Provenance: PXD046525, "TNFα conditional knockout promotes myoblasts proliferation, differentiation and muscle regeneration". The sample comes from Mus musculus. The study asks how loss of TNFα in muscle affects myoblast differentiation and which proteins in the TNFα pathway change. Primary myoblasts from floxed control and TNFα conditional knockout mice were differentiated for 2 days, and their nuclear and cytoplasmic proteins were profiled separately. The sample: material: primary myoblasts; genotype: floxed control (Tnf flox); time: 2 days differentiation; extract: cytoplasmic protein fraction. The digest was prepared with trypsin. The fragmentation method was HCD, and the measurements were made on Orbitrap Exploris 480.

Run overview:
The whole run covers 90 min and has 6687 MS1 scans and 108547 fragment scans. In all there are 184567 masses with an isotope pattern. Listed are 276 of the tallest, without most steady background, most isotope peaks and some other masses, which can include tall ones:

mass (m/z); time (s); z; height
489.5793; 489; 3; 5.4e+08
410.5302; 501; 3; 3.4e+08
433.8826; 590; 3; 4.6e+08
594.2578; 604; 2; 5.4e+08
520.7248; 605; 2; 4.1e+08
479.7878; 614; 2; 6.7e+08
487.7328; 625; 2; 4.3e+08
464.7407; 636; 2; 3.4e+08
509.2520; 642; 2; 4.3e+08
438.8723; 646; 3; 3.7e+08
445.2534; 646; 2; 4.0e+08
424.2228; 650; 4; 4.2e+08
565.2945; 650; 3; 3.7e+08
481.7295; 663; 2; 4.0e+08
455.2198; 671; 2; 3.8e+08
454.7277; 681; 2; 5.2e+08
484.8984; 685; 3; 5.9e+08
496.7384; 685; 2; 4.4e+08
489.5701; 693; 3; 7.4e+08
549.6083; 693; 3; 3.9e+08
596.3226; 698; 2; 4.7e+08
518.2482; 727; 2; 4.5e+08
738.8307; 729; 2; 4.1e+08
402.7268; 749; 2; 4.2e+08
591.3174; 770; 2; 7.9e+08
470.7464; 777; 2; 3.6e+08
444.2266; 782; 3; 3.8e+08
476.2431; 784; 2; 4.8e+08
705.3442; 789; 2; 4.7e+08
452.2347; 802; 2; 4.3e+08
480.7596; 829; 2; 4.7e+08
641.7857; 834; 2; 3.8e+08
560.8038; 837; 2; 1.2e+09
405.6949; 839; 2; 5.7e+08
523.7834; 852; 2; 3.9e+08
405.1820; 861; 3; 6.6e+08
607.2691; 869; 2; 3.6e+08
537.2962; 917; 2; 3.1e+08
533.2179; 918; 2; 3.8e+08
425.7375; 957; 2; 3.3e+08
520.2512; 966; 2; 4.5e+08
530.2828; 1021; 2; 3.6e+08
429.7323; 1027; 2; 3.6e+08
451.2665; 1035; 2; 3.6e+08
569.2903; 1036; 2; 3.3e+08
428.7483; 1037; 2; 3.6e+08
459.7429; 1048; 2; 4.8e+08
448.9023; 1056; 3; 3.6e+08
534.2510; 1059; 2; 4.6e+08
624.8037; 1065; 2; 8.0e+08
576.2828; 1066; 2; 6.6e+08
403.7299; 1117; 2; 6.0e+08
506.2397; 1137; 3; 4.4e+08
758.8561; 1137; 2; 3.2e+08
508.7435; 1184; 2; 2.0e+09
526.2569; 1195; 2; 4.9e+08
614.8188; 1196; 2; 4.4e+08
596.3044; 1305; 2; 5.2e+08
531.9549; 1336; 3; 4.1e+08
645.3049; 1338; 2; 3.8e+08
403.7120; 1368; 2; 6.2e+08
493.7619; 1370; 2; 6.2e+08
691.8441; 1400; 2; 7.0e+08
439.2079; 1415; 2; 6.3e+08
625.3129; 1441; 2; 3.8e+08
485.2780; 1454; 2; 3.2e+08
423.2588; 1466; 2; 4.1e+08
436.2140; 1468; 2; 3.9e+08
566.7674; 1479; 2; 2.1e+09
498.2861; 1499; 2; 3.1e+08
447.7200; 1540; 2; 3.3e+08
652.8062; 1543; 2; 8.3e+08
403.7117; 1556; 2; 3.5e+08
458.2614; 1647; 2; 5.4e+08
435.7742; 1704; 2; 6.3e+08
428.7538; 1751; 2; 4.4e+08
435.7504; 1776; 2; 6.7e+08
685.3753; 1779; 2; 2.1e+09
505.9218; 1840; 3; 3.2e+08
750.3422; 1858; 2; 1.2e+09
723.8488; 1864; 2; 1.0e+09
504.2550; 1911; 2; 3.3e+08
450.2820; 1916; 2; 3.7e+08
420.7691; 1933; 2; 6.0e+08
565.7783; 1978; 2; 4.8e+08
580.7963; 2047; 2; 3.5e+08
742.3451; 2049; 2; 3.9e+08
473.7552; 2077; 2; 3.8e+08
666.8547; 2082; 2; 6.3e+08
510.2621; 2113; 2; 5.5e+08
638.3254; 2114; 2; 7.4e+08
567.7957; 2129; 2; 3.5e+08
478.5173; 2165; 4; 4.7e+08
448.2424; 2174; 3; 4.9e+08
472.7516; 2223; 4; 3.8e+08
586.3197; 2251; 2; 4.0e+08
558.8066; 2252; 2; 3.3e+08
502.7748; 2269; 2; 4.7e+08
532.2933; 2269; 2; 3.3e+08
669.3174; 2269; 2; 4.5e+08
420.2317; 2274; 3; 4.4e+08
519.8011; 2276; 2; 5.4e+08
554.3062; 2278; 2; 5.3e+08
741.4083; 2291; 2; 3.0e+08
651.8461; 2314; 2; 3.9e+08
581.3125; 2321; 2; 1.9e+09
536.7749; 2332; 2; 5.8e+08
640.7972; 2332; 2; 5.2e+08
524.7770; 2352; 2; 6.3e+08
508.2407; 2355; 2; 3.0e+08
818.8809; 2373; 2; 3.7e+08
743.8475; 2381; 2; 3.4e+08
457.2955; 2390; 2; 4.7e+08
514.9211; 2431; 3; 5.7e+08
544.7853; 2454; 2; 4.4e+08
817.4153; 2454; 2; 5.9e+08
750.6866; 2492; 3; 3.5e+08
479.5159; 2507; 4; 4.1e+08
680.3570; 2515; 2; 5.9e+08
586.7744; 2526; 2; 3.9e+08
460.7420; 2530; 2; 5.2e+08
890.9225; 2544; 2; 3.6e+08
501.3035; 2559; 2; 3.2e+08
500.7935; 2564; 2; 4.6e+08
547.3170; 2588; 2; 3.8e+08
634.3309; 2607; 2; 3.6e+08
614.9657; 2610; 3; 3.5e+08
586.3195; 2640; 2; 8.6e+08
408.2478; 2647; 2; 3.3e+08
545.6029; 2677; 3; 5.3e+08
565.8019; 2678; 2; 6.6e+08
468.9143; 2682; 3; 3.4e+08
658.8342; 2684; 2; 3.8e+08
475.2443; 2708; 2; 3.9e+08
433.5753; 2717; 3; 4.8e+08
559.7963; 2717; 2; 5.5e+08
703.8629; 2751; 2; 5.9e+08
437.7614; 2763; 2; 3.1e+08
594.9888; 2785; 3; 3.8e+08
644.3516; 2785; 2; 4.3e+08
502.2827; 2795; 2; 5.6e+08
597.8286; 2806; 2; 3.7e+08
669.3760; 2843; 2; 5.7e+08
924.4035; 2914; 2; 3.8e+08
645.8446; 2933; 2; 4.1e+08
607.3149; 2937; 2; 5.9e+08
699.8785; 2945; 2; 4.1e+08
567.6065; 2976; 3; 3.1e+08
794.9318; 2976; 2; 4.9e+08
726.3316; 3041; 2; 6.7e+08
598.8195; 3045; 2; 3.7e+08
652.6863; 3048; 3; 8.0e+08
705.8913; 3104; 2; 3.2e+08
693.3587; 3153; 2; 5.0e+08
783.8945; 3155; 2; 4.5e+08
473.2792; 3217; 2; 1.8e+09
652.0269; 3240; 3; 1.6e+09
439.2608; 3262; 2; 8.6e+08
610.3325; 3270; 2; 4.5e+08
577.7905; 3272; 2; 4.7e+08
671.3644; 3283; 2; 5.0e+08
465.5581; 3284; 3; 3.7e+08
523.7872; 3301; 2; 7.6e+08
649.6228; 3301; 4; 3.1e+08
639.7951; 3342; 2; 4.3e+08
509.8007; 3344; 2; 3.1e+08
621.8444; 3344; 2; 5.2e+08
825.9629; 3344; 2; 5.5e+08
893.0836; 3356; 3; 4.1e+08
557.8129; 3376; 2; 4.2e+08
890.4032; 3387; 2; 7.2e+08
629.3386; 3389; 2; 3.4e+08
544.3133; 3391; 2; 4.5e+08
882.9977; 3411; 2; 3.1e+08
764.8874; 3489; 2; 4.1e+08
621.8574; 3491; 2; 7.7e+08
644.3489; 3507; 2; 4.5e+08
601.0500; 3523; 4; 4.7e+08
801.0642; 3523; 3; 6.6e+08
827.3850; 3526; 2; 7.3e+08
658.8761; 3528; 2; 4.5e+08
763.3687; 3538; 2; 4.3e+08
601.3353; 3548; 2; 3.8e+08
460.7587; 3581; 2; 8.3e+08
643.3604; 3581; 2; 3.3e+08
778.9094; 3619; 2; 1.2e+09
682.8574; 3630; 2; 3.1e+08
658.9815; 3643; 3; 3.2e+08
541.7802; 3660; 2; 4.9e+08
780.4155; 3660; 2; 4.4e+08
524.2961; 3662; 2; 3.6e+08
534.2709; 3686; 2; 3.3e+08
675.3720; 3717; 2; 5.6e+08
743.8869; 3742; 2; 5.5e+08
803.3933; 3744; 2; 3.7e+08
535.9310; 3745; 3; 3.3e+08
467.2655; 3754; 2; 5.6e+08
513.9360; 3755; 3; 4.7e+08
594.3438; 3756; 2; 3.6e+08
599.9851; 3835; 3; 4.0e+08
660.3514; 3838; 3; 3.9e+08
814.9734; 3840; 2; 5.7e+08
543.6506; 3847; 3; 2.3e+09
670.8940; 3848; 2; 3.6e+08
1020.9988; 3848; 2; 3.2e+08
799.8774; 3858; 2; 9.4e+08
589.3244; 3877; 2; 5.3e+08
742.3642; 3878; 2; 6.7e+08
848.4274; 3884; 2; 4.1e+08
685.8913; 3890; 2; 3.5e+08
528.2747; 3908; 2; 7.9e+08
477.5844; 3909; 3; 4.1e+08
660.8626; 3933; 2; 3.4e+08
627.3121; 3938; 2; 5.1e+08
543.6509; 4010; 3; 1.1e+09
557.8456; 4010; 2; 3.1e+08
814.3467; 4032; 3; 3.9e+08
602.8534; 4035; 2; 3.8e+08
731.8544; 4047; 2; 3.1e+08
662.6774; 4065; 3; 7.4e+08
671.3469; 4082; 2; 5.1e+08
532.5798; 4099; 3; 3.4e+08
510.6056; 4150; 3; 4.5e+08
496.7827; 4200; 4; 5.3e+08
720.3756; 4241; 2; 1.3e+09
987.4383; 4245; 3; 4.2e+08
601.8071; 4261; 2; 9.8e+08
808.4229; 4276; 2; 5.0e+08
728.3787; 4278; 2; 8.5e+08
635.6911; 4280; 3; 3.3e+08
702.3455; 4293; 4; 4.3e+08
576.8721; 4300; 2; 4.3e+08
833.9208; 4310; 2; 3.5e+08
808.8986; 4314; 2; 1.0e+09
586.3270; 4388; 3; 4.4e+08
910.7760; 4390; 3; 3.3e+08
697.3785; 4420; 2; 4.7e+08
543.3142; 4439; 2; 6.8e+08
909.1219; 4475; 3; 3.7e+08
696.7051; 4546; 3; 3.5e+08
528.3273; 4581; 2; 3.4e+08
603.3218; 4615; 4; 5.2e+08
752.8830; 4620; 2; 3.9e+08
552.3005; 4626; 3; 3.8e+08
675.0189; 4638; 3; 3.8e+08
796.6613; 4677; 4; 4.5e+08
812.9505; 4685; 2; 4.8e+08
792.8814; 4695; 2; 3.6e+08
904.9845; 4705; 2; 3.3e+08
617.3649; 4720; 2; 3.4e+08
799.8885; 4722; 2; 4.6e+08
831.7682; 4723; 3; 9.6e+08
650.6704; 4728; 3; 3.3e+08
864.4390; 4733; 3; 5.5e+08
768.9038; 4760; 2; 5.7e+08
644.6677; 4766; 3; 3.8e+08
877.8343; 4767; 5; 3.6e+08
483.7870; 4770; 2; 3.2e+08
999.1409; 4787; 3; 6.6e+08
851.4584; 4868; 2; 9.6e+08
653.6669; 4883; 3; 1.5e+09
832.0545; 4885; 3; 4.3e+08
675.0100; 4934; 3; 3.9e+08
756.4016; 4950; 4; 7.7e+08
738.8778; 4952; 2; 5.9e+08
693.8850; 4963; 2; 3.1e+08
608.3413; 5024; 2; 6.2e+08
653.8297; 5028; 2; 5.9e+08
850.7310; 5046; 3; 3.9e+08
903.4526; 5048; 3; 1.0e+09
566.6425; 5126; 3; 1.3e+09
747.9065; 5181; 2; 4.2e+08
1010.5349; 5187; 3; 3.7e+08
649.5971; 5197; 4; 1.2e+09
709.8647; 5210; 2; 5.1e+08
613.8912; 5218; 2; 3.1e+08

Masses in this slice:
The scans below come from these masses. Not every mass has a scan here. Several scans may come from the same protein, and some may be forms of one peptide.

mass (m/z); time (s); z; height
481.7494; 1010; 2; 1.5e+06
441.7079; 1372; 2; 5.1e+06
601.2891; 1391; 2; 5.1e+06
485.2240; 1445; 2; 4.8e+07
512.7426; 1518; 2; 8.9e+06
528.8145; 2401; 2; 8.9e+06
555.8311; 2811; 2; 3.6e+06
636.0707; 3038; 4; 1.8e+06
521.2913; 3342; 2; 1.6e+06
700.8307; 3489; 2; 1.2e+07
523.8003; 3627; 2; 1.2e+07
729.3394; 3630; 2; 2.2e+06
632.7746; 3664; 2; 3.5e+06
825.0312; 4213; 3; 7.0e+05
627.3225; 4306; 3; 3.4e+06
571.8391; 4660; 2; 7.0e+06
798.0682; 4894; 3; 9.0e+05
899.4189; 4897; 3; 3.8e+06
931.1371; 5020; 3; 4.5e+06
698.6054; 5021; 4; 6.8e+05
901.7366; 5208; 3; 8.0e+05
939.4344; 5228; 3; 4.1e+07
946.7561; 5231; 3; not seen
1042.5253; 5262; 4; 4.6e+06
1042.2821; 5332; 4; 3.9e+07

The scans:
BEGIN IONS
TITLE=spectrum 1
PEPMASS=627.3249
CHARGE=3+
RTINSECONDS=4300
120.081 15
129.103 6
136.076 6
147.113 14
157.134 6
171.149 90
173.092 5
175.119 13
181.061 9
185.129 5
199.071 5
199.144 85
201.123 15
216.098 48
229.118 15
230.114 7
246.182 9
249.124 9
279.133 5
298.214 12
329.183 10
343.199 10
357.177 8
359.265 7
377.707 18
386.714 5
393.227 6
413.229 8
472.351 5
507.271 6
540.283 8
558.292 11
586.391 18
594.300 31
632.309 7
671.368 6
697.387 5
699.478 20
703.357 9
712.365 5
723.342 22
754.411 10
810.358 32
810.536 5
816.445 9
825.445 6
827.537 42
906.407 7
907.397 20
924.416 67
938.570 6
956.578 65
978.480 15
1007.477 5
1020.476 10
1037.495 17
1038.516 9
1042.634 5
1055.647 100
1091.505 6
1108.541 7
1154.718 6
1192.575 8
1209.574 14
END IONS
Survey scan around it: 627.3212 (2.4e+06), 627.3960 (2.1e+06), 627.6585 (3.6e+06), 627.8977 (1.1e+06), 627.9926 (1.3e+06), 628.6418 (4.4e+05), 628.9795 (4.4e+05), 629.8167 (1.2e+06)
Top hit: SQLSAAITALNSESNFAR (prob. 0.99)
Source protein: Citrate synthase, mitochondrial (Cs, Q9CZU6)
Matched peaks:
F immonium: 120.081
y_1: 175.119
b_2-NH3: 199.071
b_2: 216.098
internal SAA: 230.114
b_3: 329.183
internal LSAA: 343.199
y_3: 393.227
y_4: 507.271
b_6-H2O: 540.283
b_6: 558.292
y_5: 594.300
b_7: 671.368
y_6: 723.342
b_8-H2O: 754.411
y_7: 810.358
b_9-H2O: 825.445
y_8-H2O: 906.407
y_8-NH3: 907.397
y_8: 924.416
y_9-NH3: 1020.476
y_9: 1037.495
y_10-NH3: 1091.505
y_10: 1108.541
y_11-NH3: 1192.575
y_11: 1209.574

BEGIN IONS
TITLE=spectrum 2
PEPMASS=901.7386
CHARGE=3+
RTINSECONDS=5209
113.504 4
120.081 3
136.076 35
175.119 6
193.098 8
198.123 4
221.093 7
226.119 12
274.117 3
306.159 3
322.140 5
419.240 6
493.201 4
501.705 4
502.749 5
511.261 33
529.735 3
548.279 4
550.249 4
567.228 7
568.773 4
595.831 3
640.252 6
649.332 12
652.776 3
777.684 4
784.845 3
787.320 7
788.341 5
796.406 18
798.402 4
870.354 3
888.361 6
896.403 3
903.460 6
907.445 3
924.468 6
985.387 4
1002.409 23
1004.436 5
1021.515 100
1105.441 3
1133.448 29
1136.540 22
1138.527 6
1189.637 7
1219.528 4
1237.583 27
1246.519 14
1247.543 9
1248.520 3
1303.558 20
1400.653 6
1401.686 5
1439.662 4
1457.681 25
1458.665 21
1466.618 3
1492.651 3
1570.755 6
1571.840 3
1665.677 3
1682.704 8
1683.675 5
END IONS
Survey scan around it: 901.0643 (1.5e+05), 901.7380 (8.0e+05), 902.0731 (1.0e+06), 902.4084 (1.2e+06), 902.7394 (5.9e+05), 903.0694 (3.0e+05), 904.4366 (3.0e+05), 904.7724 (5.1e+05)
Top hit: DWSHNFTNMLGYTDPQFTELMR (prob. 0.99)
Source protein: Citrate synthase, mitochondrial (Cs, Q9CZU6)
Matched peaks:
F immonium: 120.081
Y immonium: 136.076
y_1: 175.119
internal GY-CO: 193.098
internal PQ-CO: 198.123
internal GY: 221.093
internal PQ: 226.119
a_2: 274.117
y_2: 306.159
internal GYT: 322.140
y_3: 419.240
b_8-NH3++: 493.201
b_8++: 501.705
y_8-NH3++: 502.749
y_8++: 511.261
y_4: 548.279
b_9++: 567.228
y_9++: 568.773
b_5: 640.252
y_5: 649.332
b_6: 787.320
y_6: 796.406
b_7-H2O: 870.354
b_7: 888.361
y_7-NH3: 907.445
y_7: 924.468
b_8-NH3: 985.387
b_8: 1002.409
y_8: 1021.515
b_9: 1133.448
y_9: 1136.540
y_10: 1237.583
b_10: 1246.519
b_11: 1303.558
y_11: 1400.653
y_12-H2O: 1439.662
y_12: 1457.681
b_12: 1466.618
y_13: 1570.755
b_14-NH3: 1665.677
b_14: 1682.704

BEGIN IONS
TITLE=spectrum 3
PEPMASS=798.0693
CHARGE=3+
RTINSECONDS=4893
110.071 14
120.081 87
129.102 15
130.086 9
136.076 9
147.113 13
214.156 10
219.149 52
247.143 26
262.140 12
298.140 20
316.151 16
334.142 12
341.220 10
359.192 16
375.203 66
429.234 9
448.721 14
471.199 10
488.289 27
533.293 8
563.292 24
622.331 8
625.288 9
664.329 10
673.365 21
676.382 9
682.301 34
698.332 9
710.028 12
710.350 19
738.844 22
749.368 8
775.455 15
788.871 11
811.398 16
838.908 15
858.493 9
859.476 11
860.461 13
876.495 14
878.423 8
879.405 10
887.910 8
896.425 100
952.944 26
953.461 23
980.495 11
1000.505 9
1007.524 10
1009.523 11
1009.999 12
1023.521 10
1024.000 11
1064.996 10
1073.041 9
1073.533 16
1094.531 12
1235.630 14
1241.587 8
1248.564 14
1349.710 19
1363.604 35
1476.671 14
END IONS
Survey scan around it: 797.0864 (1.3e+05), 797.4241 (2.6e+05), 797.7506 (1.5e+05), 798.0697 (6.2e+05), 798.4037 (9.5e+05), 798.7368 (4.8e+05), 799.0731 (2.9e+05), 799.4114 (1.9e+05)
Top hit: AALPSHVVTMLDNFPTNLHPMS (prob. 0.90)
Source protein: Citrate synthase, mitochondrial (Cs, Q9CZU6)
Matched peaks:
H immonium: 110.071
F immonium: 120.081
y_3: 334.142
y_8++: 448.721
y_4: 471.199
internal PTNLH: 563.292
b_7: 676.382
y_6: 698.332
b_8: 775.455
b_9-H2O: 858.493
b_9: 876.495
y_8-H2O: 878.423
y_8-NH3: 879.405
y_8: 896.425
b_10: 1007.524
b_12: 1235.630
b_13: 1349.710

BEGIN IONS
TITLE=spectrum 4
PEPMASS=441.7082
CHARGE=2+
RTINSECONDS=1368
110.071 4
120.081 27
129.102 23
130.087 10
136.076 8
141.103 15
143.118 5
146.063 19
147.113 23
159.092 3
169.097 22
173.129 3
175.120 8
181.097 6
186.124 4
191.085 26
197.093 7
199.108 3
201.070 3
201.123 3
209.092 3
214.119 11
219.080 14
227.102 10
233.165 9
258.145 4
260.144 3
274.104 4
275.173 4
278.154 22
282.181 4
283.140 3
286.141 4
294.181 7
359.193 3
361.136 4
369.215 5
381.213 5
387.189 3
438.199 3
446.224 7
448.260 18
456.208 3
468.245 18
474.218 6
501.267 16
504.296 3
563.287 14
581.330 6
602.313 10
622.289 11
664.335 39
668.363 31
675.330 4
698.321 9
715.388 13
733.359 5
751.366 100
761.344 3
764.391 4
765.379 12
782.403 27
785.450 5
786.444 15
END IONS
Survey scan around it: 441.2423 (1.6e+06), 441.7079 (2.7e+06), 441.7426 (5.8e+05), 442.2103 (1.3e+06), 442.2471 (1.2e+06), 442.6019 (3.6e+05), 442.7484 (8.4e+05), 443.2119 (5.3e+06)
Top hit: MSTDGLMK (prob. 0.99)
Source protein: Citrate synthase, mitochondrial (Cs, Q9CZU6)
Matched peaks:
y_1-H2O: 129.102
y_1-NH3: 130.087
y_1: 147.113
a_2: 191.085
b_2-H2O: 201.070
b_2: 219.080
y_2-H2O: 260.144
internal TDG: 274.104
y_2: 278.154
internal DGL: 286.141
internal STDG: 361.136
internal TDGL: 387.189
y_4: 448.260
y_5: 563.287
y_6: 664.335
y_7-H2O: 733.359
y_7: 751.366

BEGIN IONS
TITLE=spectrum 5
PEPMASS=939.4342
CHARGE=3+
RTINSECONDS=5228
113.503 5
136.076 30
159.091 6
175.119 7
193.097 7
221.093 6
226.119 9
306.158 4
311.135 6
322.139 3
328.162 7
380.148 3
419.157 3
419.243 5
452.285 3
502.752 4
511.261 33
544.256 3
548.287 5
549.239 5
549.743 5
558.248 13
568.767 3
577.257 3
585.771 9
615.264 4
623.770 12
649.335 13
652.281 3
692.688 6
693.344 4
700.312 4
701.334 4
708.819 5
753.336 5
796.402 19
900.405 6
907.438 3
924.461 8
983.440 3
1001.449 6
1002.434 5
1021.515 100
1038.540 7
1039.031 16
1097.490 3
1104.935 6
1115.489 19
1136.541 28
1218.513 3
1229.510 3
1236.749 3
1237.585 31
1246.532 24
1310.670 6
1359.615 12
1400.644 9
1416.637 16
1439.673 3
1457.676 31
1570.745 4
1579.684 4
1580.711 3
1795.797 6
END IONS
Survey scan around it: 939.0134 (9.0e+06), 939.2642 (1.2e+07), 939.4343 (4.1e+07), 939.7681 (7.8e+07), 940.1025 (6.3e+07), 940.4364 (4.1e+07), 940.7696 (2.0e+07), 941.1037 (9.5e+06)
Against scan 2, this peptide measures about 113.09 Da heavier. Shared peaks include scan 2's y_7, y_8, y_8++, y_9, y_10, y_11, y_12 and y_13. Moved by the same mass, divided by the ion's charge: scan 2's b_5 to 753.336 (b_6 here), b_6 to 900.405 (b_7 here), b_7 to 1001.449 (b_8 here), b_8 to 1115.489 (b_9 here), b_8++ to 558.248 (b_9++ here).
Top hit: LDWSHNFTNMLGYTDPQFTELMR (prob. 0.99)
Source protein: Citrate synthase, mitochondrial (Cs, Q9CZU6)
Matched peaks:
Y immonium: 136.076
W immonium: 159.091
y_1: 175.119
internal GY-CO: 193.097
internal GY: 221.093
internal PQ: 226.119
y_2: 306.158
internal GYT: 322.139
internal YTD: 380.148
y_3: 419.243
y_8-NH3++: 502.752
y_8++: 511.261
y_4: 548.287
b_9-H2O++: 549.239
b_9-H2O++ isotope: 549.743
b_9++: 558.248
b_10++: 623.770
y_5: 649.335
b_12-NH3++: 700.312
b_12++: 708.819
b_6: 753.336
y_6: 796.402
b_7: 900.405
y_7-NH3: 907.438
y_7: 924.461
b_8-H2O: 983.440
b_8: 1001.449
b_17-NH3++: 1002.434
y_8: 1021.515
b_9-H2O: 1097.490
b_9: 1115.489
y_9: 1136.541
b_10-NH3: 1229.510
y_10: 1237.585
b_10: 1246.532
b_11: 1359.615
y_11: 1400.644
b_12: 1416.637
y_12-H2O: 1439.673
y_12: 1457.676
y_13: 1570.745

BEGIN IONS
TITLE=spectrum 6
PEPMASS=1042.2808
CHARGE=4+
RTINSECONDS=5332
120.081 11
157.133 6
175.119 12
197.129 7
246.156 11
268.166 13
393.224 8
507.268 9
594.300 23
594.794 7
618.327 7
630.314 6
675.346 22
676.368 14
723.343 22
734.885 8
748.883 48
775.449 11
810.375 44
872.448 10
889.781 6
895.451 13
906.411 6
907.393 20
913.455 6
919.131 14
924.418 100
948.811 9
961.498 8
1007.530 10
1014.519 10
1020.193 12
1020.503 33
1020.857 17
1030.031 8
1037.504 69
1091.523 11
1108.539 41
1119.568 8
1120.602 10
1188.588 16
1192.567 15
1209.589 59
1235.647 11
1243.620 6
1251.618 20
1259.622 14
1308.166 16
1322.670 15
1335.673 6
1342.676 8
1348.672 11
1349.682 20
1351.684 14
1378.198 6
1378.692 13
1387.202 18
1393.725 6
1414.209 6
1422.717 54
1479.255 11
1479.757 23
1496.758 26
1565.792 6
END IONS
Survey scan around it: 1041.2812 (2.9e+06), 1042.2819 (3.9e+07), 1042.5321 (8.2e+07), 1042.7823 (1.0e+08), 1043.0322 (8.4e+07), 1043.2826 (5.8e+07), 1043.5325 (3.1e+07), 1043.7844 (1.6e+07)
Compared with scan 3, the neutral mass is about 1773.91 Da heavier. Recurring here: that scan's b_8, b_10, b_12 and b_13. Shifted by that mass, divided by the ion's charge: scan 3's y_8++ to 1335.673 (y_25++ here).
Top hit: AALPSHVVTMLDNFPTNLHPMSQLSAAITALNSESNFAR (prob. 0.99)
Source protein: Citrate synthase, mitochondrial (Cs, Q9CZU6)
Matched peaks:
F immonium: 120.081
y_1: 175.119
y_2: 246.156
y_3: 393.224
y_4: 507.268
y_5: 594.300
b_12++: 618.327
b_13++: 675.346
y_6: 723.343
b_14++: 748.883
b_8: 775.449
y_7: 810.375
b_24+++: 872.448
y_8-H2O: 906.411
y_8-NH3: 907.393
y_8: 924.418
b_27+++: 948.811
b_18++: 961.498
b_10: 1007.530
b_29+++: 1020.193
b_19++: 1030.031
y_9: 1037.504
y_10-NH3: 1091.523
y_10: 1108.539
b_32+++: 1119.568
y_11-NH3: 1192.567
y_11: 1209.589
b_12: 1235.647
b_23++: 1251.618
b_24++: 1308.166
y_12: 1322.670
y_25++: 1335.673
b_25-H2O++: 1342.676
b_13: 1349.682
b_25++: 1351.684
b_26-H2O++: 1378.198
b_26-NH3++: 1378.692
b_26++: 1387.202
b_27-NH3++: 1414.209
b_27++: 1422.717
b_28++: 1479.255
b_28++ isotope: 1479.757
b_14: 1496.758

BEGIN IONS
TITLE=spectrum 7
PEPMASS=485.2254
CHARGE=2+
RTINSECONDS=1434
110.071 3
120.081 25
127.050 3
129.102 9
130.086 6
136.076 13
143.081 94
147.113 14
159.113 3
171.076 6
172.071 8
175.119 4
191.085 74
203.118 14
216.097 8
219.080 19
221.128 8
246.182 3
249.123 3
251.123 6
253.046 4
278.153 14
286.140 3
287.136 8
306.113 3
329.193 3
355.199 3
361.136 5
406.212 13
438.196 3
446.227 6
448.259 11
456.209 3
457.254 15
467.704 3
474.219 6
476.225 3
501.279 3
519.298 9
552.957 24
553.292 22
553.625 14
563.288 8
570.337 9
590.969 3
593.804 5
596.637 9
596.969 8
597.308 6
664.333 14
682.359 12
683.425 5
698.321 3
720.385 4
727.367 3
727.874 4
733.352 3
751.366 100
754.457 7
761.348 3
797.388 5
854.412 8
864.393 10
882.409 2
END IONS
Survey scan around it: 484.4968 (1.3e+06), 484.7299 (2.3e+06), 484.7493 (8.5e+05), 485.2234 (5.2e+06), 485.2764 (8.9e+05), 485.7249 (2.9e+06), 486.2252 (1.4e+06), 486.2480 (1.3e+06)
Compared with scan 4, this peptide measures about 87.03 Da heavier. The peaks in common include that scan's y_1, y_2, y_4, y_5, y_6 and y_7. Shifted by that mass: scan 4's b_2 to 306.113 (b_3 here).
Top hit: SMSTDGLMK (prob. 0.99)
Source protein: Citrate synthase, mitochondrial (Cs, Q9CZU6)
Matched peaks:
y_1-H2O: 129.102
y_1-NH3: 130.086
y_1: 147.113
a_2: 191.085
b_2: 219.080
y_2: 278.153
internal DGL: 286.140
b_3: 306.113
internal STDG: 361.136
y_4: 448.259
y_5: 563.288
y_6: 664.333
y_7-H2O: 733.352
y_7: 751.366
y_8-H2O: 864.393
y_8: 882.409
Another precursor seems to contribute: TNALLPANR (2+), giving y_1 175.119, b_2 216.097, b_3 287.136, y_4 457.254, y_5 570.337, y_6 683.425, y_7 754.457

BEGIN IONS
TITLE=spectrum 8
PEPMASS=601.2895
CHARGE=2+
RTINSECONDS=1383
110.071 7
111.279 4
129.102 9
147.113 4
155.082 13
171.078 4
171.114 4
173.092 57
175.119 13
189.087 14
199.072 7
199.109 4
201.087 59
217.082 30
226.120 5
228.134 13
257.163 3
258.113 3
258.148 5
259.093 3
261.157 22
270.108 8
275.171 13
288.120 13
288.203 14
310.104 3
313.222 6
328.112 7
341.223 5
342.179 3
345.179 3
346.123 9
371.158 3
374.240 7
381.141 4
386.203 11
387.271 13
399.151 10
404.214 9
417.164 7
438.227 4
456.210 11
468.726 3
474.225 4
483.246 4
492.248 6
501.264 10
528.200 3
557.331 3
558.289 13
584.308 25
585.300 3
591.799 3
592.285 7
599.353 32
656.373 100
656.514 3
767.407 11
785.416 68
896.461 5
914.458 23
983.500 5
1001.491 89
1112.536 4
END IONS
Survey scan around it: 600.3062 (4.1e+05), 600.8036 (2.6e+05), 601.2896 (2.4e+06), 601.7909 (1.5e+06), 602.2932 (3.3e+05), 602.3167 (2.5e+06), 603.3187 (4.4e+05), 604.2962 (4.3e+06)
Top hit: AESEEGPDVLR (prob. 0.99)
Source protein: Protein transport protein Sec23B (Sec23b, Q9D662)
Matched peaks:
internal GP: 155.082
a_2: 173.092
y_1: 175.119
internal ES-CO: 189.087
internal ES-H2O: 199.072
b_2: 201.087
internal ES: 217.082
internal EE: 259.093
b_3-H2O: 270.108
b_3: 288.120
y_2: 288.203
internal ESE-H2O: 328.112
internal ESE: 346.123
y_3: 387.271
b_4-H2O: 399.151
b_4: 417.164
y_9-H2O++: 492.248
prec-H2O++: 592.285
y_5: 599.353
y_6: 656.373
y_7-H2O: 767.407
y_7: 785.416
y_8: 914.458
y_9: 1001.491

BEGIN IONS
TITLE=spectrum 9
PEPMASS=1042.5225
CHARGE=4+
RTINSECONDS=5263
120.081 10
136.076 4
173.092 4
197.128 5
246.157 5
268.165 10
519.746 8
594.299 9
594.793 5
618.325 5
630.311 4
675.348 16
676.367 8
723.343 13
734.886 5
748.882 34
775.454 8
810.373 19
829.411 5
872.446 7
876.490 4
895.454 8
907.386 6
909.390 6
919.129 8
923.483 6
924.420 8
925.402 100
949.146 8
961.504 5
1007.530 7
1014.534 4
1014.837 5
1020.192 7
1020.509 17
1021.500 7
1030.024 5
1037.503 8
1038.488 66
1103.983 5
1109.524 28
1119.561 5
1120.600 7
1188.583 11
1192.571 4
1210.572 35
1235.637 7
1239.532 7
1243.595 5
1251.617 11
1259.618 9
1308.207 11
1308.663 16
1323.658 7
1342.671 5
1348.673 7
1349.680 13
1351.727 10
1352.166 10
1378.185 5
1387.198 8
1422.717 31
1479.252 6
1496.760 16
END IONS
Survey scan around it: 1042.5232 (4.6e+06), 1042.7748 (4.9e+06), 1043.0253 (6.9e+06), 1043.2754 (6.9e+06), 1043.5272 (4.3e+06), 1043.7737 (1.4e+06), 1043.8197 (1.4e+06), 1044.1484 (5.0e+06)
Against scan 6, this peptide measures about 0.97 Da heavier. Shared peaks include that scan's b_26++, b_27++, b_28++, b_29+++, y_2, y_5, y_6 and y_7. Moved by the same mass: scan 6's y_8 to 925.402, y_9 to 1038.488, y_10 to 1109.524, y_11 to 1210.572, y_12 to 1323.658.
Top hit: AALPSHVVTMLDNFPTNLHPMSQLSAAITALN(deam)SESNFAR (prob. 0.98)
Source protein: Citrate synthase, mitochondrial (Cs, Q9CZU6)
Matched peaks:
F immonium: 120.081
internal TA: 173.092
y_2: 246.157
y_9++: 519.746
y_5: 594.299
b_12++: 618.325
b_13++: 675.348
b_7: 676.367
y_6: 723.343
b_14++: 748.882
b_8: 775.454
y_7: 810.373
b_24+++: 872.446
b_9: 876.490
y_8-H2O: 907.386
y_8: 925.402
b_18++: 961.504
b_10: 1007.530
b_29+++: 1020.192
b_19-NH3++: 1021.500
b_19++: 1030.024
y_9: 1038.488
y_10: 1109.524
b_11: 1120.600
y_11-H2O: 1192.571
y_11: 1210.572
b_12: 1235.637
b_23++: 1251.617
y_12: 1323.658
b_25-H2O++: 1342.671
b_13: 1349.680
b_26-H2O++: 1378.185
b_26++: 1387.198
b_27++: 1422.717
b_28++: 1479.252
b_14: 1496.760

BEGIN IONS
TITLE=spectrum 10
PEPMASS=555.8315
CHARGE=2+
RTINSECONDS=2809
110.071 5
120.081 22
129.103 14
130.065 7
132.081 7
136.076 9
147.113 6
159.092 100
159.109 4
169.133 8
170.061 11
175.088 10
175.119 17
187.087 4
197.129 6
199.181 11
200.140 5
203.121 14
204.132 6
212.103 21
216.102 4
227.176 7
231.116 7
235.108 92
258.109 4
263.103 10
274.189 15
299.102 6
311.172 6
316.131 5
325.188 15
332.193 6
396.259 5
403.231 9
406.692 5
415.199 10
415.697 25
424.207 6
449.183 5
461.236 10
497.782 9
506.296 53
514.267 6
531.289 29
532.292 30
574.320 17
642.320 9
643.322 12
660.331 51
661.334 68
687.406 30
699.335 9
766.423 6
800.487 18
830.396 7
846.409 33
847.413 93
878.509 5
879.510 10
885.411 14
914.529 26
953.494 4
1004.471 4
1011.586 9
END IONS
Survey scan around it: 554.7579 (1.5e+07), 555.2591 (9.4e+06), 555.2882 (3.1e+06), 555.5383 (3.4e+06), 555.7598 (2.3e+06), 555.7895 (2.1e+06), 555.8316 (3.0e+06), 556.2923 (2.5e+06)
Top hit: VPNILLEQGK (prob. 0.99)
Source protein: Citrate synthase, mitochondrial (Cs, Q9CZU6)
Matched peaks:
y_1-H2O: 129.103
y_1: 147.113
a_2: 169.133
b_2: 197.129
y_2: 204.132
b_3: 311.172
y_3: 332.193
y_4: 461.236
y_9-NH3++: 497.782
y_9++: 506.296
y_5: 574.320
y_6: 687.406
y_7: 800.487
y_8: 914.529
y_9: 1011.586

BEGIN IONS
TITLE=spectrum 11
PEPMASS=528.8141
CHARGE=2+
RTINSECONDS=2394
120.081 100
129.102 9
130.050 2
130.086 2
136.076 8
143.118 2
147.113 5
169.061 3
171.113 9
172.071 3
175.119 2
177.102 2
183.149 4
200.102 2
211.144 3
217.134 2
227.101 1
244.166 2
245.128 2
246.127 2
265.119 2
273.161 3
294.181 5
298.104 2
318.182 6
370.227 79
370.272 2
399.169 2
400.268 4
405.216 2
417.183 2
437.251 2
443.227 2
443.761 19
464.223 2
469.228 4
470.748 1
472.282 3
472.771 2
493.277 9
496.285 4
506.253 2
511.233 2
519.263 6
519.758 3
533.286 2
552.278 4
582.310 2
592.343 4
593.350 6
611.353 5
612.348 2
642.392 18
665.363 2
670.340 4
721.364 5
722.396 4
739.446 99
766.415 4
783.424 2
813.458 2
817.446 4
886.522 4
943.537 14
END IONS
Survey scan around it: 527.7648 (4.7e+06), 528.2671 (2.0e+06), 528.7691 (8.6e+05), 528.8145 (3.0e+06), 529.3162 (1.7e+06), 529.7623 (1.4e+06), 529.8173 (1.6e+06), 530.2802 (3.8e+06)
Top hit: LGFPLERPK (prob. 0.99)
Source protein: Citrate synthase, mitochondrial (Cs, Q9CZU6)
Matched peaks:
F immonium: 120.081
y_1-H2O: 129.102
y_1-NH3: 130.086
a_2: 143.118
y_1: 147.113
b_2: 171.113
internal PL-CO: 183.149
internal PL: 211.144
internal FP-CO: 217.134
y_2: 244.166
internal FP: 245.128
b_3: 318.182
y_6++: 370.227
y_3: 400.268
y_7++: 443.761
internal PLER: 496.285
y_5: 642.392
y_6: 739.446
b_7: 813.458
y_7: 886.522
y_8: 943.537

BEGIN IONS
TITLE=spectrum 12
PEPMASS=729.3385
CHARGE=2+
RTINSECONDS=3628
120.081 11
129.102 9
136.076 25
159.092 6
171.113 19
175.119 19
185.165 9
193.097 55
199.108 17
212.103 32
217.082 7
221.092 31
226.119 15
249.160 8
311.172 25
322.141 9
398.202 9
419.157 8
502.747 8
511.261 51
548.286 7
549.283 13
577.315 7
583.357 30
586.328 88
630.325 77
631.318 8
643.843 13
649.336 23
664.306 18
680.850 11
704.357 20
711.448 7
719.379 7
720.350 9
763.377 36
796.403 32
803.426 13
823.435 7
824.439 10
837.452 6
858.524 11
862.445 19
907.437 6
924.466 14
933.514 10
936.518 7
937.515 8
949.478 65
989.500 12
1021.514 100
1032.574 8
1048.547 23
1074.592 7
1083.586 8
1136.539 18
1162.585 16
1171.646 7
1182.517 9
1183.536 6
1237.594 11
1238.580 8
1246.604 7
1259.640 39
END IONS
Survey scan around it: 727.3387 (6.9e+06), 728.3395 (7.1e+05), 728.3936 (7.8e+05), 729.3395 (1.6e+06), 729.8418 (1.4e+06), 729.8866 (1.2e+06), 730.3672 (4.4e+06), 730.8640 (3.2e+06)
Against scan 2, the neutral mass is about 1245.53 Da lighter. The peaks in common include that scan's y_4, y_5, y_6, y_7, y_8, y_8++, y_9 and y_10. Shifted by that mass: that scan's b_12 to 221.092 (b_2 here).
Top hit: GYTDPQFTELMR (prob. 0.99)
Source protein: Citrate synthase, mitochondrial (Cs, Q9CZU6)
Matched peaks:
F immonium: 120.081
Y immonium: 136.076
y_1: 175.119
a_2: 193.097
b_2: 221.092
b_3: 322.141
b_4-H2O: 419.157
y_8-NH3++: 502.747
y_8++: 511.261
y_4: 548.286
y_5-H2O: 631.318
y_5: 649.336
y_6: 796.403
y_7-NH3: 907.437
y_7: 924.466
y_8: 1021.514
y_9: 1136.539
y_10: 1237.594

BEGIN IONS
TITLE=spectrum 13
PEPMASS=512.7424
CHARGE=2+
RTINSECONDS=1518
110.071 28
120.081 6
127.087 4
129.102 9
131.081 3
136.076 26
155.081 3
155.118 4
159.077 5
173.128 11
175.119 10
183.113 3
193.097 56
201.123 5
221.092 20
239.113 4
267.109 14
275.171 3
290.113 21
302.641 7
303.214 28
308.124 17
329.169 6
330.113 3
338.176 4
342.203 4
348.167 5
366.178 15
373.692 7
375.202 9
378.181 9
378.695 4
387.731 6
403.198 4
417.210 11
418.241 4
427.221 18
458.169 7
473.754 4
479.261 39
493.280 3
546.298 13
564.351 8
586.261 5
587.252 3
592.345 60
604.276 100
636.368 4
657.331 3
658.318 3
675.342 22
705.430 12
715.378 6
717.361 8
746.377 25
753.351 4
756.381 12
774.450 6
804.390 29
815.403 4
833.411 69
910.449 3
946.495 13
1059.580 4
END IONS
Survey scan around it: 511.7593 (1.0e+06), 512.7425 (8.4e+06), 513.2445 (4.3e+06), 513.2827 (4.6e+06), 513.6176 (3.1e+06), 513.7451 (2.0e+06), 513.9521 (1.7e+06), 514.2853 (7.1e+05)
Top hit: GYSIPECQK (prob. 0.99)
Source protein: Citrate synthase, mitochondrial (Cs, Q9CZU6)
Matched peaks:
y_1-H2O: 129.102
Y immonium: 136.076
a_2: 193.097
b_2: 221.092
y_2: 275.171
b_3-H2O: 290.113
y_5++: 302.641
b_3: 308.124
internal PEC: 330.113
y_3: 378.181
b_4-H2O: 403.198
internal SIPE: 427.221
internal PECQ: 458.169
y_5-H2O: 586.261
y_5-NH3: 587.252
y_5: 604.276
y_6: 717.361
y_7: 804.390

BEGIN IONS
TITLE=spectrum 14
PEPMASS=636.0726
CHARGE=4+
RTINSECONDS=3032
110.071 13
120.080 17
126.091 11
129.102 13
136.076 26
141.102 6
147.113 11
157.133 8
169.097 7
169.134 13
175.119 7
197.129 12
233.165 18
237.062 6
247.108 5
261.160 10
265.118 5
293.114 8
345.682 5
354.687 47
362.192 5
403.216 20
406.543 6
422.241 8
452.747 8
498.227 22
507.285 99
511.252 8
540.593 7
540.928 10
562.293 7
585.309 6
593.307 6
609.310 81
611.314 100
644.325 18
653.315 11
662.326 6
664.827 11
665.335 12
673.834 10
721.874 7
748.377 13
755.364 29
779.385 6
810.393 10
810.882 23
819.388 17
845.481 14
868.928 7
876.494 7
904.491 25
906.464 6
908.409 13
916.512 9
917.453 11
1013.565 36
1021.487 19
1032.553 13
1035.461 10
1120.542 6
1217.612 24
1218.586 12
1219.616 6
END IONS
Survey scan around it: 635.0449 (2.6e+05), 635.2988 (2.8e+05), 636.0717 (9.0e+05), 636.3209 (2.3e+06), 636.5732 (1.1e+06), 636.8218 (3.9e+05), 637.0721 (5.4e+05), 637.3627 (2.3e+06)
Top hit: ERPDLPPVQYEPVLC(cam)SRPTC(cam)K (prob. 0.99)
Source protein: Protein transport protein Sec23B (Sec23b, Q9D662)
Matched peaks:
y_1-H2O: 129.102
Y immonium: 136.076
y_1: 147.113
internal PV-CO: 169.134
internal PV: 197.129
internal YE-CO: 265.118
internal YE: 293.114
b_6-H2O++: 345.682
b_6++: 354.687
b_7++: 403.216
y_10+++: 406.543
internal PPVQ: 422.241
b_8++: 452.747
b_4: 498.227
y_8++: 511.252
b_5-H2O: 593.307
y_10++: 609.310
b_5: 611.314
y_16+++: 644.325
y_11-H2O++: 664.827
y_11++: 673.834
y_6: 748.377
y_12++: 755.364
y_13-H2O++: 810.393
y_13-NH3++: 810.882
y_13++: 819.388
y_14++: 868.928
a_8: 876.494
b_8: 904.491
y_7: 908.409
y_15++: 917.453
y_8: 1021.487
b_9: 1032.553
y_10: 1217.612

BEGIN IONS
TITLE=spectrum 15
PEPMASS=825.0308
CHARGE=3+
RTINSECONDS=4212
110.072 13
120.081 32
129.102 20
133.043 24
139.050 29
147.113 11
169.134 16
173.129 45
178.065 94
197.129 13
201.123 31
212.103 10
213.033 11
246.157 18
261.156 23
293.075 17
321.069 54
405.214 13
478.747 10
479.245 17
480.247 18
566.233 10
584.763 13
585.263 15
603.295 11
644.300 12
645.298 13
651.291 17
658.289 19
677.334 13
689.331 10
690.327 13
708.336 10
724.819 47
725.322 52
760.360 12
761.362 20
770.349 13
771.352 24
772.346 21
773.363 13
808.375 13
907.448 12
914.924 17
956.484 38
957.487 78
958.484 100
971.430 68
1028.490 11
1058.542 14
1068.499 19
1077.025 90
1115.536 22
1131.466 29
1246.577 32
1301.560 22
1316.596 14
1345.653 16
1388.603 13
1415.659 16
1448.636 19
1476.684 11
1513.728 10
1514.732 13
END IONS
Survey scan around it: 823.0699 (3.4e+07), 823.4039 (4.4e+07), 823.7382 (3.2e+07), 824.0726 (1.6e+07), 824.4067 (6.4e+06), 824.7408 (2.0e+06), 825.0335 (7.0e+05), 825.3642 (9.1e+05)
Top hit: C(cam)C(cam)PNLTGGHMVMGDSFNTSLFK (prob. 0.90)
Source protein: Protein transport protein Sec23B (Sec23b, Q9D662)
Matched peaks:
H immonium: 110.072
F immonium: 120.081
y_1-H2O: 129.102
a_1: 133.043
y_1: 147.113
a_2: 293.075
b_2: 321.069
y_17++: 914.924
y_19++: 1028.490
y_20-NH3++: 1068.499
y_20++: 1077.025
y_10: 1115.536
y_11: 1246.577
y_12: 1345.653
y_13: 1476.684

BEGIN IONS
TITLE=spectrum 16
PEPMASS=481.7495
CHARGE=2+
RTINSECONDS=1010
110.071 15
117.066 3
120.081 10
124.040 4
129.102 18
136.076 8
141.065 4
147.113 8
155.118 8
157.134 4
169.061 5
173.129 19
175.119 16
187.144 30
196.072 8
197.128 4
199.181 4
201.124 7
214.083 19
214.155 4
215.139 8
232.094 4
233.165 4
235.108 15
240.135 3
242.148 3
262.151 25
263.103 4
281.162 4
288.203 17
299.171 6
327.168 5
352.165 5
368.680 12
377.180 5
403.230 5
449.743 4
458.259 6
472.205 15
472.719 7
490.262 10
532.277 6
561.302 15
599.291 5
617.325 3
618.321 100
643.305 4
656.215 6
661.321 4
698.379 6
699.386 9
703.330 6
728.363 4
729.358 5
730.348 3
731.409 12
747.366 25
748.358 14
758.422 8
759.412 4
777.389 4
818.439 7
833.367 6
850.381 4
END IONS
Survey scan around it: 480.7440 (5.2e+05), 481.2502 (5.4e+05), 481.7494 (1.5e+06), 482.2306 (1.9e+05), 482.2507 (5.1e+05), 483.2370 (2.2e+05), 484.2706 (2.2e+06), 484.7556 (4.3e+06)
Top hit: GSSIGAIDSR (prob. 0.99)
Source protein: Citrate synthase, mitochondrial (Cs, Q9CZU6)
Matched peaks:
a_2: 117.066
y_1: 175.119
b_3-H2O: 214.083
b_3: 232.094
internal IGA: 242.148
y_2: 262.151
b_4-H2O: 327.168
y_3: 377.180
y_4: 490.262
y_5: 561.302
y_6: 618.321
y_7: 731.409
y_8: 818.439

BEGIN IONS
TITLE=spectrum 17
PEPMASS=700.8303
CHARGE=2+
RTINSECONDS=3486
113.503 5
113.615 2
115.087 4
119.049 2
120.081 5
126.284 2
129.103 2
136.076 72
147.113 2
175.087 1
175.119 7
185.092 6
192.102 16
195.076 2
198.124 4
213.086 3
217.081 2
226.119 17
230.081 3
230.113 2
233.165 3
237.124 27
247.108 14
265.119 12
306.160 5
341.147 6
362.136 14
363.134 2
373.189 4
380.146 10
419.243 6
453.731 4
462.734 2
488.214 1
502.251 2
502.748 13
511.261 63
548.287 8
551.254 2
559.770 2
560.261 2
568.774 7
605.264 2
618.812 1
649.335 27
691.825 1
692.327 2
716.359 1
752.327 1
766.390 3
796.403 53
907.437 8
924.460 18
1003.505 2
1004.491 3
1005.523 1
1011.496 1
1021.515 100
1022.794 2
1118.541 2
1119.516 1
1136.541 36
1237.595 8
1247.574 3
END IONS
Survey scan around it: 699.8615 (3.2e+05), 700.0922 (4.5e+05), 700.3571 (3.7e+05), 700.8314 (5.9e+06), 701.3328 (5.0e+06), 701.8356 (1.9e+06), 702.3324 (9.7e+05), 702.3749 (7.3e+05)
Relative to scan 12, the neutral mass is about 57.02 Da lighter. Shared peaks include that scan's y_4, y_5, y_6, y_7, y_8, y_8++, y_9 and y_10. Moved by the same mass: that scan's b_3 to 265.119 (b_2 here).
Top hit: YTDPQFTELMR (prob. 0.99)
Source protein: Citrate synthase, mitochondrial (Cs, Q9CZU6)
Matched peaks:
F immonium: 120.081
Y immonium: 136.076
y_1: 175.119
internal DP-CO: 185.092
internal PQ-CO: 198.124
internal DP: 213.086
internal TD: 217.081
internal PQ: 226.119
a_2: 237.124
b_2-H2O: 247.108
b_2: 265.119
y_2: 306.160
internal DPQ: 341.147
b_3-H2O: 362.136
internal PQF: 373.189
b_3: 380.146
y_3: 419.243
y_7-H2O++: 453.731
y_7++: 462.734
internal DPQF: 488.214
y_8-H2O++: 502.251
y_8-NH3++: 502.748
y_8++: 511.261
y_4: 548.287
y_9-H2O++: 559.770
y_9-NH3++: 560.261
y_9++: 568.774
y_5: 649.335
prec-H2O++: 691.825
prec-H2O++ isotope: 692.327
internal PQFTEL: 716.359
b_6: 752.327
y_6: 796.403
y_7-NH3: 907.437
y_7: 924.460
y_8-H2O: 1003.505
y_8-NH3: 1004.491
y_8: 1021.515
y_9-H2O: 1118.541
y_9-NH3: 1119.516
y_9: 1136.541
y_10: 1237.595

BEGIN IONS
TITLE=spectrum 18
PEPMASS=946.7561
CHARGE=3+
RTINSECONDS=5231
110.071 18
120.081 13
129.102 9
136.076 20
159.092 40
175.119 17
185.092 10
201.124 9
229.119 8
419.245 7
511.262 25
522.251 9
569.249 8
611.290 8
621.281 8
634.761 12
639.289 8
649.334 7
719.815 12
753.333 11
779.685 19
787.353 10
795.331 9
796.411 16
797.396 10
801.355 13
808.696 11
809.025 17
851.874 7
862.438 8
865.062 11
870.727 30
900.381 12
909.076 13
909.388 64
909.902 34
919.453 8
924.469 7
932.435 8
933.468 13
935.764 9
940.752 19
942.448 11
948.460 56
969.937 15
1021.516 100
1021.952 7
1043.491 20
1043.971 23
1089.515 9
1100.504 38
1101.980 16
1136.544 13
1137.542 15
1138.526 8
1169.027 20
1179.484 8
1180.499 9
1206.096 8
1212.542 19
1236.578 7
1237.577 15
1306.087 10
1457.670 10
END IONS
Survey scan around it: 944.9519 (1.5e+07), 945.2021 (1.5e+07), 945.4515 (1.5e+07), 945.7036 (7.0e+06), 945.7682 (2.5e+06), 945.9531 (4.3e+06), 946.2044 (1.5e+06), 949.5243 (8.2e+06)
Top hit: no peptide assigned

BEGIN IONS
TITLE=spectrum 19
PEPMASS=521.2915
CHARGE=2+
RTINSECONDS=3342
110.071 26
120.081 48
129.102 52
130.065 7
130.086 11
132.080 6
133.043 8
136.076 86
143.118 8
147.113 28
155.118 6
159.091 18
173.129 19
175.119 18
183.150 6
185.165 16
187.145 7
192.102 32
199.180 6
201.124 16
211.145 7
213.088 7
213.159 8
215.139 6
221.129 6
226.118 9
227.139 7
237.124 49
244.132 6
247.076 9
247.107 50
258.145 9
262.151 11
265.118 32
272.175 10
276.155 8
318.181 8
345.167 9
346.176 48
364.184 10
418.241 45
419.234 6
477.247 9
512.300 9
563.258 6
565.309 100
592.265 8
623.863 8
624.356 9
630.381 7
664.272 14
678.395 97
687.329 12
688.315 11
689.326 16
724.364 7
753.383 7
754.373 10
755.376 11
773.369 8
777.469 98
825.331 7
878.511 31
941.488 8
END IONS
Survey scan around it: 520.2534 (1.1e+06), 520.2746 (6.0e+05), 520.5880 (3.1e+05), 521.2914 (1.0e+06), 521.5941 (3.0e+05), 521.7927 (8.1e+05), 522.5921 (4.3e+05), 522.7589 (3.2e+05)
Top hit: YTVLFGVSR (prob. 0.99)
Source protein: Citrate synthase, mitochondrial (Cs, Q9CZU6)
Matched peaks:
F immonium: 120.081
Y immonium: 136.076
internal TV-CO: 173.129
y_1: 175.119
internal VL-CO: 185.165
internal TV: 201.124
internal VL: 213.159
internal GVS-H2O: 226.118
a_2: 237.124
internal GVS: 244.132
b_2-H2O: 247.107
y_2: 262.151
b_2: 265.118
internal LFG: 318.181
b_3-H2O: 346.176
b_3: 364.184
y_4: 418.241
y_5: 565.309
y_6: 678.395
y_7: 777.469
y_8: 878.511

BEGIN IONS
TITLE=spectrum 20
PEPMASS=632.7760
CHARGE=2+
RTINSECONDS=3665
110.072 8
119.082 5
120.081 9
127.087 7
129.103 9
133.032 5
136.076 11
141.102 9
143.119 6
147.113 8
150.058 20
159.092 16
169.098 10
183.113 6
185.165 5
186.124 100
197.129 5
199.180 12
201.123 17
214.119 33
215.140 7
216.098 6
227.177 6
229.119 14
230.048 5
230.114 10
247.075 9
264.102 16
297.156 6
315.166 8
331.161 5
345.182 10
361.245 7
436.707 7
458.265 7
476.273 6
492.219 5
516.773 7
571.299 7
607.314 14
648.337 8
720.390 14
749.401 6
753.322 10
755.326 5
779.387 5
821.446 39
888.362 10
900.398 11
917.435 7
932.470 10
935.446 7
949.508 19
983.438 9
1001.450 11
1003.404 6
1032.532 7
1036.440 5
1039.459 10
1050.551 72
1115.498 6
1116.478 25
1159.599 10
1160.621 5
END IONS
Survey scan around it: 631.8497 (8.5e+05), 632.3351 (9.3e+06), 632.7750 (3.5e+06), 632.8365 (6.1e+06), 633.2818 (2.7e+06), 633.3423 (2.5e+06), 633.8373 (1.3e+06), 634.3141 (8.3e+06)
Compared with scan 5, the neutral mass is about 1551.74 Da lighter. Recurring here: scan 5's b_6, b_7, b_8 and b_9.
Top hit: LDWSHNFTNM (prob. 0.99)
Source protein: Citrate synthase, mitochondrial (Cs, Q9CZU6)
Matched peaks:
H immonium: 110.072
F immonium: 120.081
y_1: 150.058
W immonium: 159.092
a_2: 201.123
b_2: 229.119
y_2-NH3: 247.075
y_2: 264.102
b_8-H2O++: 492.219
b_6: 753.322
b_7: 900.398
b_8-H2O: 983.438
b_8: 1001.450
y_8: 1036.440
b_9: 1115.498

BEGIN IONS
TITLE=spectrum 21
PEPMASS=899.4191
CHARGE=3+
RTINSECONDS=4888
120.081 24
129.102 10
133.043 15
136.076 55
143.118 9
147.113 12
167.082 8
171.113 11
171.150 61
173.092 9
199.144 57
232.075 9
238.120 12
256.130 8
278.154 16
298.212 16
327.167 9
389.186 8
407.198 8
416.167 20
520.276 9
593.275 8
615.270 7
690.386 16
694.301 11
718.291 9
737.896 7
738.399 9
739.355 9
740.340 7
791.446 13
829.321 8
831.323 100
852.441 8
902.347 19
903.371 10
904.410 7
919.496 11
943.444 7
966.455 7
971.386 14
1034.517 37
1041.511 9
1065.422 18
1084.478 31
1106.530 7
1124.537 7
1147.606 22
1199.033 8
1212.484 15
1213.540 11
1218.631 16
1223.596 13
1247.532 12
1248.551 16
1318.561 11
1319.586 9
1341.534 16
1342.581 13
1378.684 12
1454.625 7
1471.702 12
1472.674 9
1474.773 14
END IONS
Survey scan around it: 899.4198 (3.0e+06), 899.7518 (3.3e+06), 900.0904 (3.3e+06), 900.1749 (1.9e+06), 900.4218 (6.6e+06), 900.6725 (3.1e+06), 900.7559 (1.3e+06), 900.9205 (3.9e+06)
Top hit: TATN(deam)GHC(cam)IDIYAC(cam)ALDQTGLLEMK (prob. 0.90)
Source protein: Protein transport protein Sec23B (Sec23b, Q9D662)
Matched peaks:
y_1-H2O: 129.102
C(cam) immonium: 133.043
Y immonium: 136.076
y_1: 147.113
b_2: 173.092
b_3-H2O: 256.130
y_2: 278.154
y_3-H2O: 389.186
y_3: 407.198
y_4: 520.276
b_11-H2O++: 615.270
y_6: 690.386
y_7: 791.446
y_8: 919.496
b_9: 971.386
y_9: 1034.517
b_10: 1084.478
y_10: 1147.606
y_11: 1218.631
b_11: 1247.532
b_12: 1318.561
y_12: 1378.684

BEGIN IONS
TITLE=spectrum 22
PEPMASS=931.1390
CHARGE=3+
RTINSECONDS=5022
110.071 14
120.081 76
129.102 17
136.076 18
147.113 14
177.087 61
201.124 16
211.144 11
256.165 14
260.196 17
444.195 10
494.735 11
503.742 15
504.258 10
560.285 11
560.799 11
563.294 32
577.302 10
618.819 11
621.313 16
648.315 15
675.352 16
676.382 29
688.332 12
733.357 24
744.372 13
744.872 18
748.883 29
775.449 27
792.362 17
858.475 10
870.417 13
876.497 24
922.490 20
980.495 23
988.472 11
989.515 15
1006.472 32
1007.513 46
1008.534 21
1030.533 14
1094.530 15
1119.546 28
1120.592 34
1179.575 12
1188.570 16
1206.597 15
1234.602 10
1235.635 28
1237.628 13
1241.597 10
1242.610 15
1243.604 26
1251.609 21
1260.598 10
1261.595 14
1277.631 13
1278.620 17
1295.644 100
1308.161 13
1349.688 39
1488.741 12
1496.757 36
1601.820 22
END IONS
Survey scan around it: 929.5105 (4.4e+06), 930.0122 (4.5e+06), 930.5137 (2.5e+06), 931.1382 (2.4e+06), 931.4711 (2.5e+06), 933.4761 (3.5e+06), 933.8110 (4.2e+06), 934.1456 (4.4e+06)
Compared with scan 3, the neutral mass is about 399.21 Da heavier. The peaks in common include scan 3's b_7, b_8, b_9, b_12 and b_13. Moved by the same mass: that scan's y_3 to 733.357 (y_7 here), y_4 to 870.417 (y_8 here), y_8 to 1295.644 (y_12 here).
Top hit: AALPSHVVTMLDNFPTNLHPMSQLSA (prob. 0.90)
Source protein: Citrate synthase, mitochondrial (Cs, Q9CZU6)
Matched peaks:
H immonium: 110.071
F immonium: 120.081
y_2: 177.087
internal VT: 201.124
internal LP: 211.144
b_3: 256.165
internal PMSQ: 444.195
internal PTNLH: 563.294
b_6: 577.302
b_13++: 675.352
b_7: 676.382
y_7: 733.357
b_14++: 748.883
b_8: 775.449
b_9-H2O: 858.475
y_8: 870.417
b_9: 876.497
b_10-H2O: 989.515
b_12: 1235.635
b_23-H2O++: 1242.610
b_23++: 1251.609
y_12-H2O: 1277.631
y_12-NH3: 1278.620
y_12: 1295.644
b_24++: 1308.161
b_13: 1349.688
b_14: 1496.757

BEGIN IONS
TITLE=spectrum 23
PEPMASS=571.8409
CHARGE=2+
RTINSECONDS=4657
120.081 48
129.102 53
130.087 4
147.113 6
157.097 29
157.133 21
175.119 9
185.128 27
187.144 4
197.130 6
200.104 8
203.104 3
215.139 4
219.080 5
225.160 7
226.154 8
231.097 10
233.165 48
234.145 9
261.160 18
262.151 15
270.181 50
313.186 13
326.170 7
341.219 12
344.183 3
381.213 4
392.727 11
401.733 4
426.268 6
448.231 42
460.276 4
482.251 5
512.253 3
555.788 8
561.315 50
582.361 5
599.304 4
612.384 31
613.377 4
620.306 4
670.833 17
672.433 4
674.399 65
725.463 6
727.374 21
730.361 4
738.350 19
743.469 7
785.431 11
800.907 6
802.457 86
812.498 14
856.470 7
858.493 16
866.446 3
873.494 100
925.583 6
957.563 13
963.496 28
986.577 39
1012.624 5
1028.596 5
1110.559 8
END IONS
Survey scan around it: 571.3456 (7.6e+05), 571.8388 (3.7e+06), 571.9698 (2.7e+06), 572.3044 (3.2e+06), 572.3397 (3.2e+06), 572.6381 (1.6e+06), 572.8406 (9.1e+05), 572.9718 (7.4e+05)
Top hit: GVLAQLIWSR (prob. 0.99)
Source protein: Citrate synthase, mitochondrial (Cs, Q9CZU6)
Matched peaks:
a_2: 129.102
b_2: 157.097
internal LA-CO: 157.133
y_1: 175.119
internal LA: 185.128
internal AQ: 200.104
y_2: 262.151
b_3: 270.181
internal LAQ: 313.186
b_4: 341.219
y_6-H2O++: 392.727
y_6++: 401.733
internal LAQL: 426.268
y_3: 448.231
y_4: 561.315
b_6: 582.361
y_5: 674.399
y_6-NH3: 785.431
y_6: 802.457
y_7-NH3: 856.470
y_7: 873.494
y_8: 986.577

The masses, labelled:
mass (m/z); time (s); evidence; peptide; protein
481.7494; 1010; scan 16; GSSIGAIDSR; Cs
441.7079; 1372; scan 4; MSTDGLMK; Cs
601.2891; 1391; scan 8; AESEEGPDVLR; Sec23b
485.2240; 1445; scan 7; SMSTDGLMK; Cs
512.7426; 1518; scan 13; GYSIPECQK; Cs
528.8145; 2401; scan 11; LGFPLERPK; Cs
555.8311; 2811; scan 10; VPNILLEQGK; Cs
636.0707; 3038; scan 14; ERPDLPPVQYEPVLC(cam)SRPTC(cam)K; Sec23b
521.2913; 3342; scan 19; YTVLFGVSR; Cs
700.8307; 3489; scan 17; YTDPQFTELMR; Cs
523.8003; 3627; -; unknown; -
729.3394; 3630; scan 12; GYTDPQFTELMR; Cs
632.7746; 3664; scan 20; LDWSHNFTNM; Cs
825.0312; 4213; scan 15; C(cam)C(cam)PNLTGGHMVMGDSFNTSLFK; Sec23b
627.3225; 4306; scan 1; SQLSAAITALNSESNFAR; Cs
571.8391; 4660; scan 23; GVLAQLIWSR; Cs
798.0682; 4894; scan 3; AALPSHVVTMLDNFPTNLHPMS; Cs
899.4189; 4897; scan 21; TATN(deam)GHC(cam)IDIYAC(cam)ALDQTGLLEMK; Sec23b
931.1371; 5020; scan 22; AALPSHVVTMLDNFPTNLHPMSQLSA; Cs
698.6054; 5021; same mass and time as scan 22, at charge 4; AALPSHVVTMLDNFPTNLHPMSQLSA; Cs
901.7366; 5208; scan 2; DWSHNFTNMLGYTDPQFTELMR; Cs
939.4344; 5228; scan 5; LDWSHNFTNMLGYTDPQFTELMR; Cs
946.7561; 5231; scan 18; unknown; -
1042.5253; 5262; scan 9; AALPSHVVTMLDNFPTNLHPMSQLSAAITALN(deam)SESNFAR; Cs
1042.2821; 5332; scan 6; AALPSHVVTMLDNFPTNLHPMSQLSAAITALNSESNFAR; Cs

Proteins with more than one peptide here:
- Scans 1, 2, 3, 4, 5, 6, 7, 9, 10, 11, 12, 13, 16, 17, 19, 20, 22 and 23: 17 peptides of Citrate synthase, mitochondrial (Cs, Q9CZU6). These scans cover residues 95-103, 145-183, 224-256, 384-393, 420-428, 431-440 and 442-459 of its 464 residues.
- Scans 8, 14, 15 and 21: 4 peptides of Protein transport protein Sec23B (Sec23b, Q9D662). These scans cover residues 47-67, 340-385 and 536-546 of its 767 residues.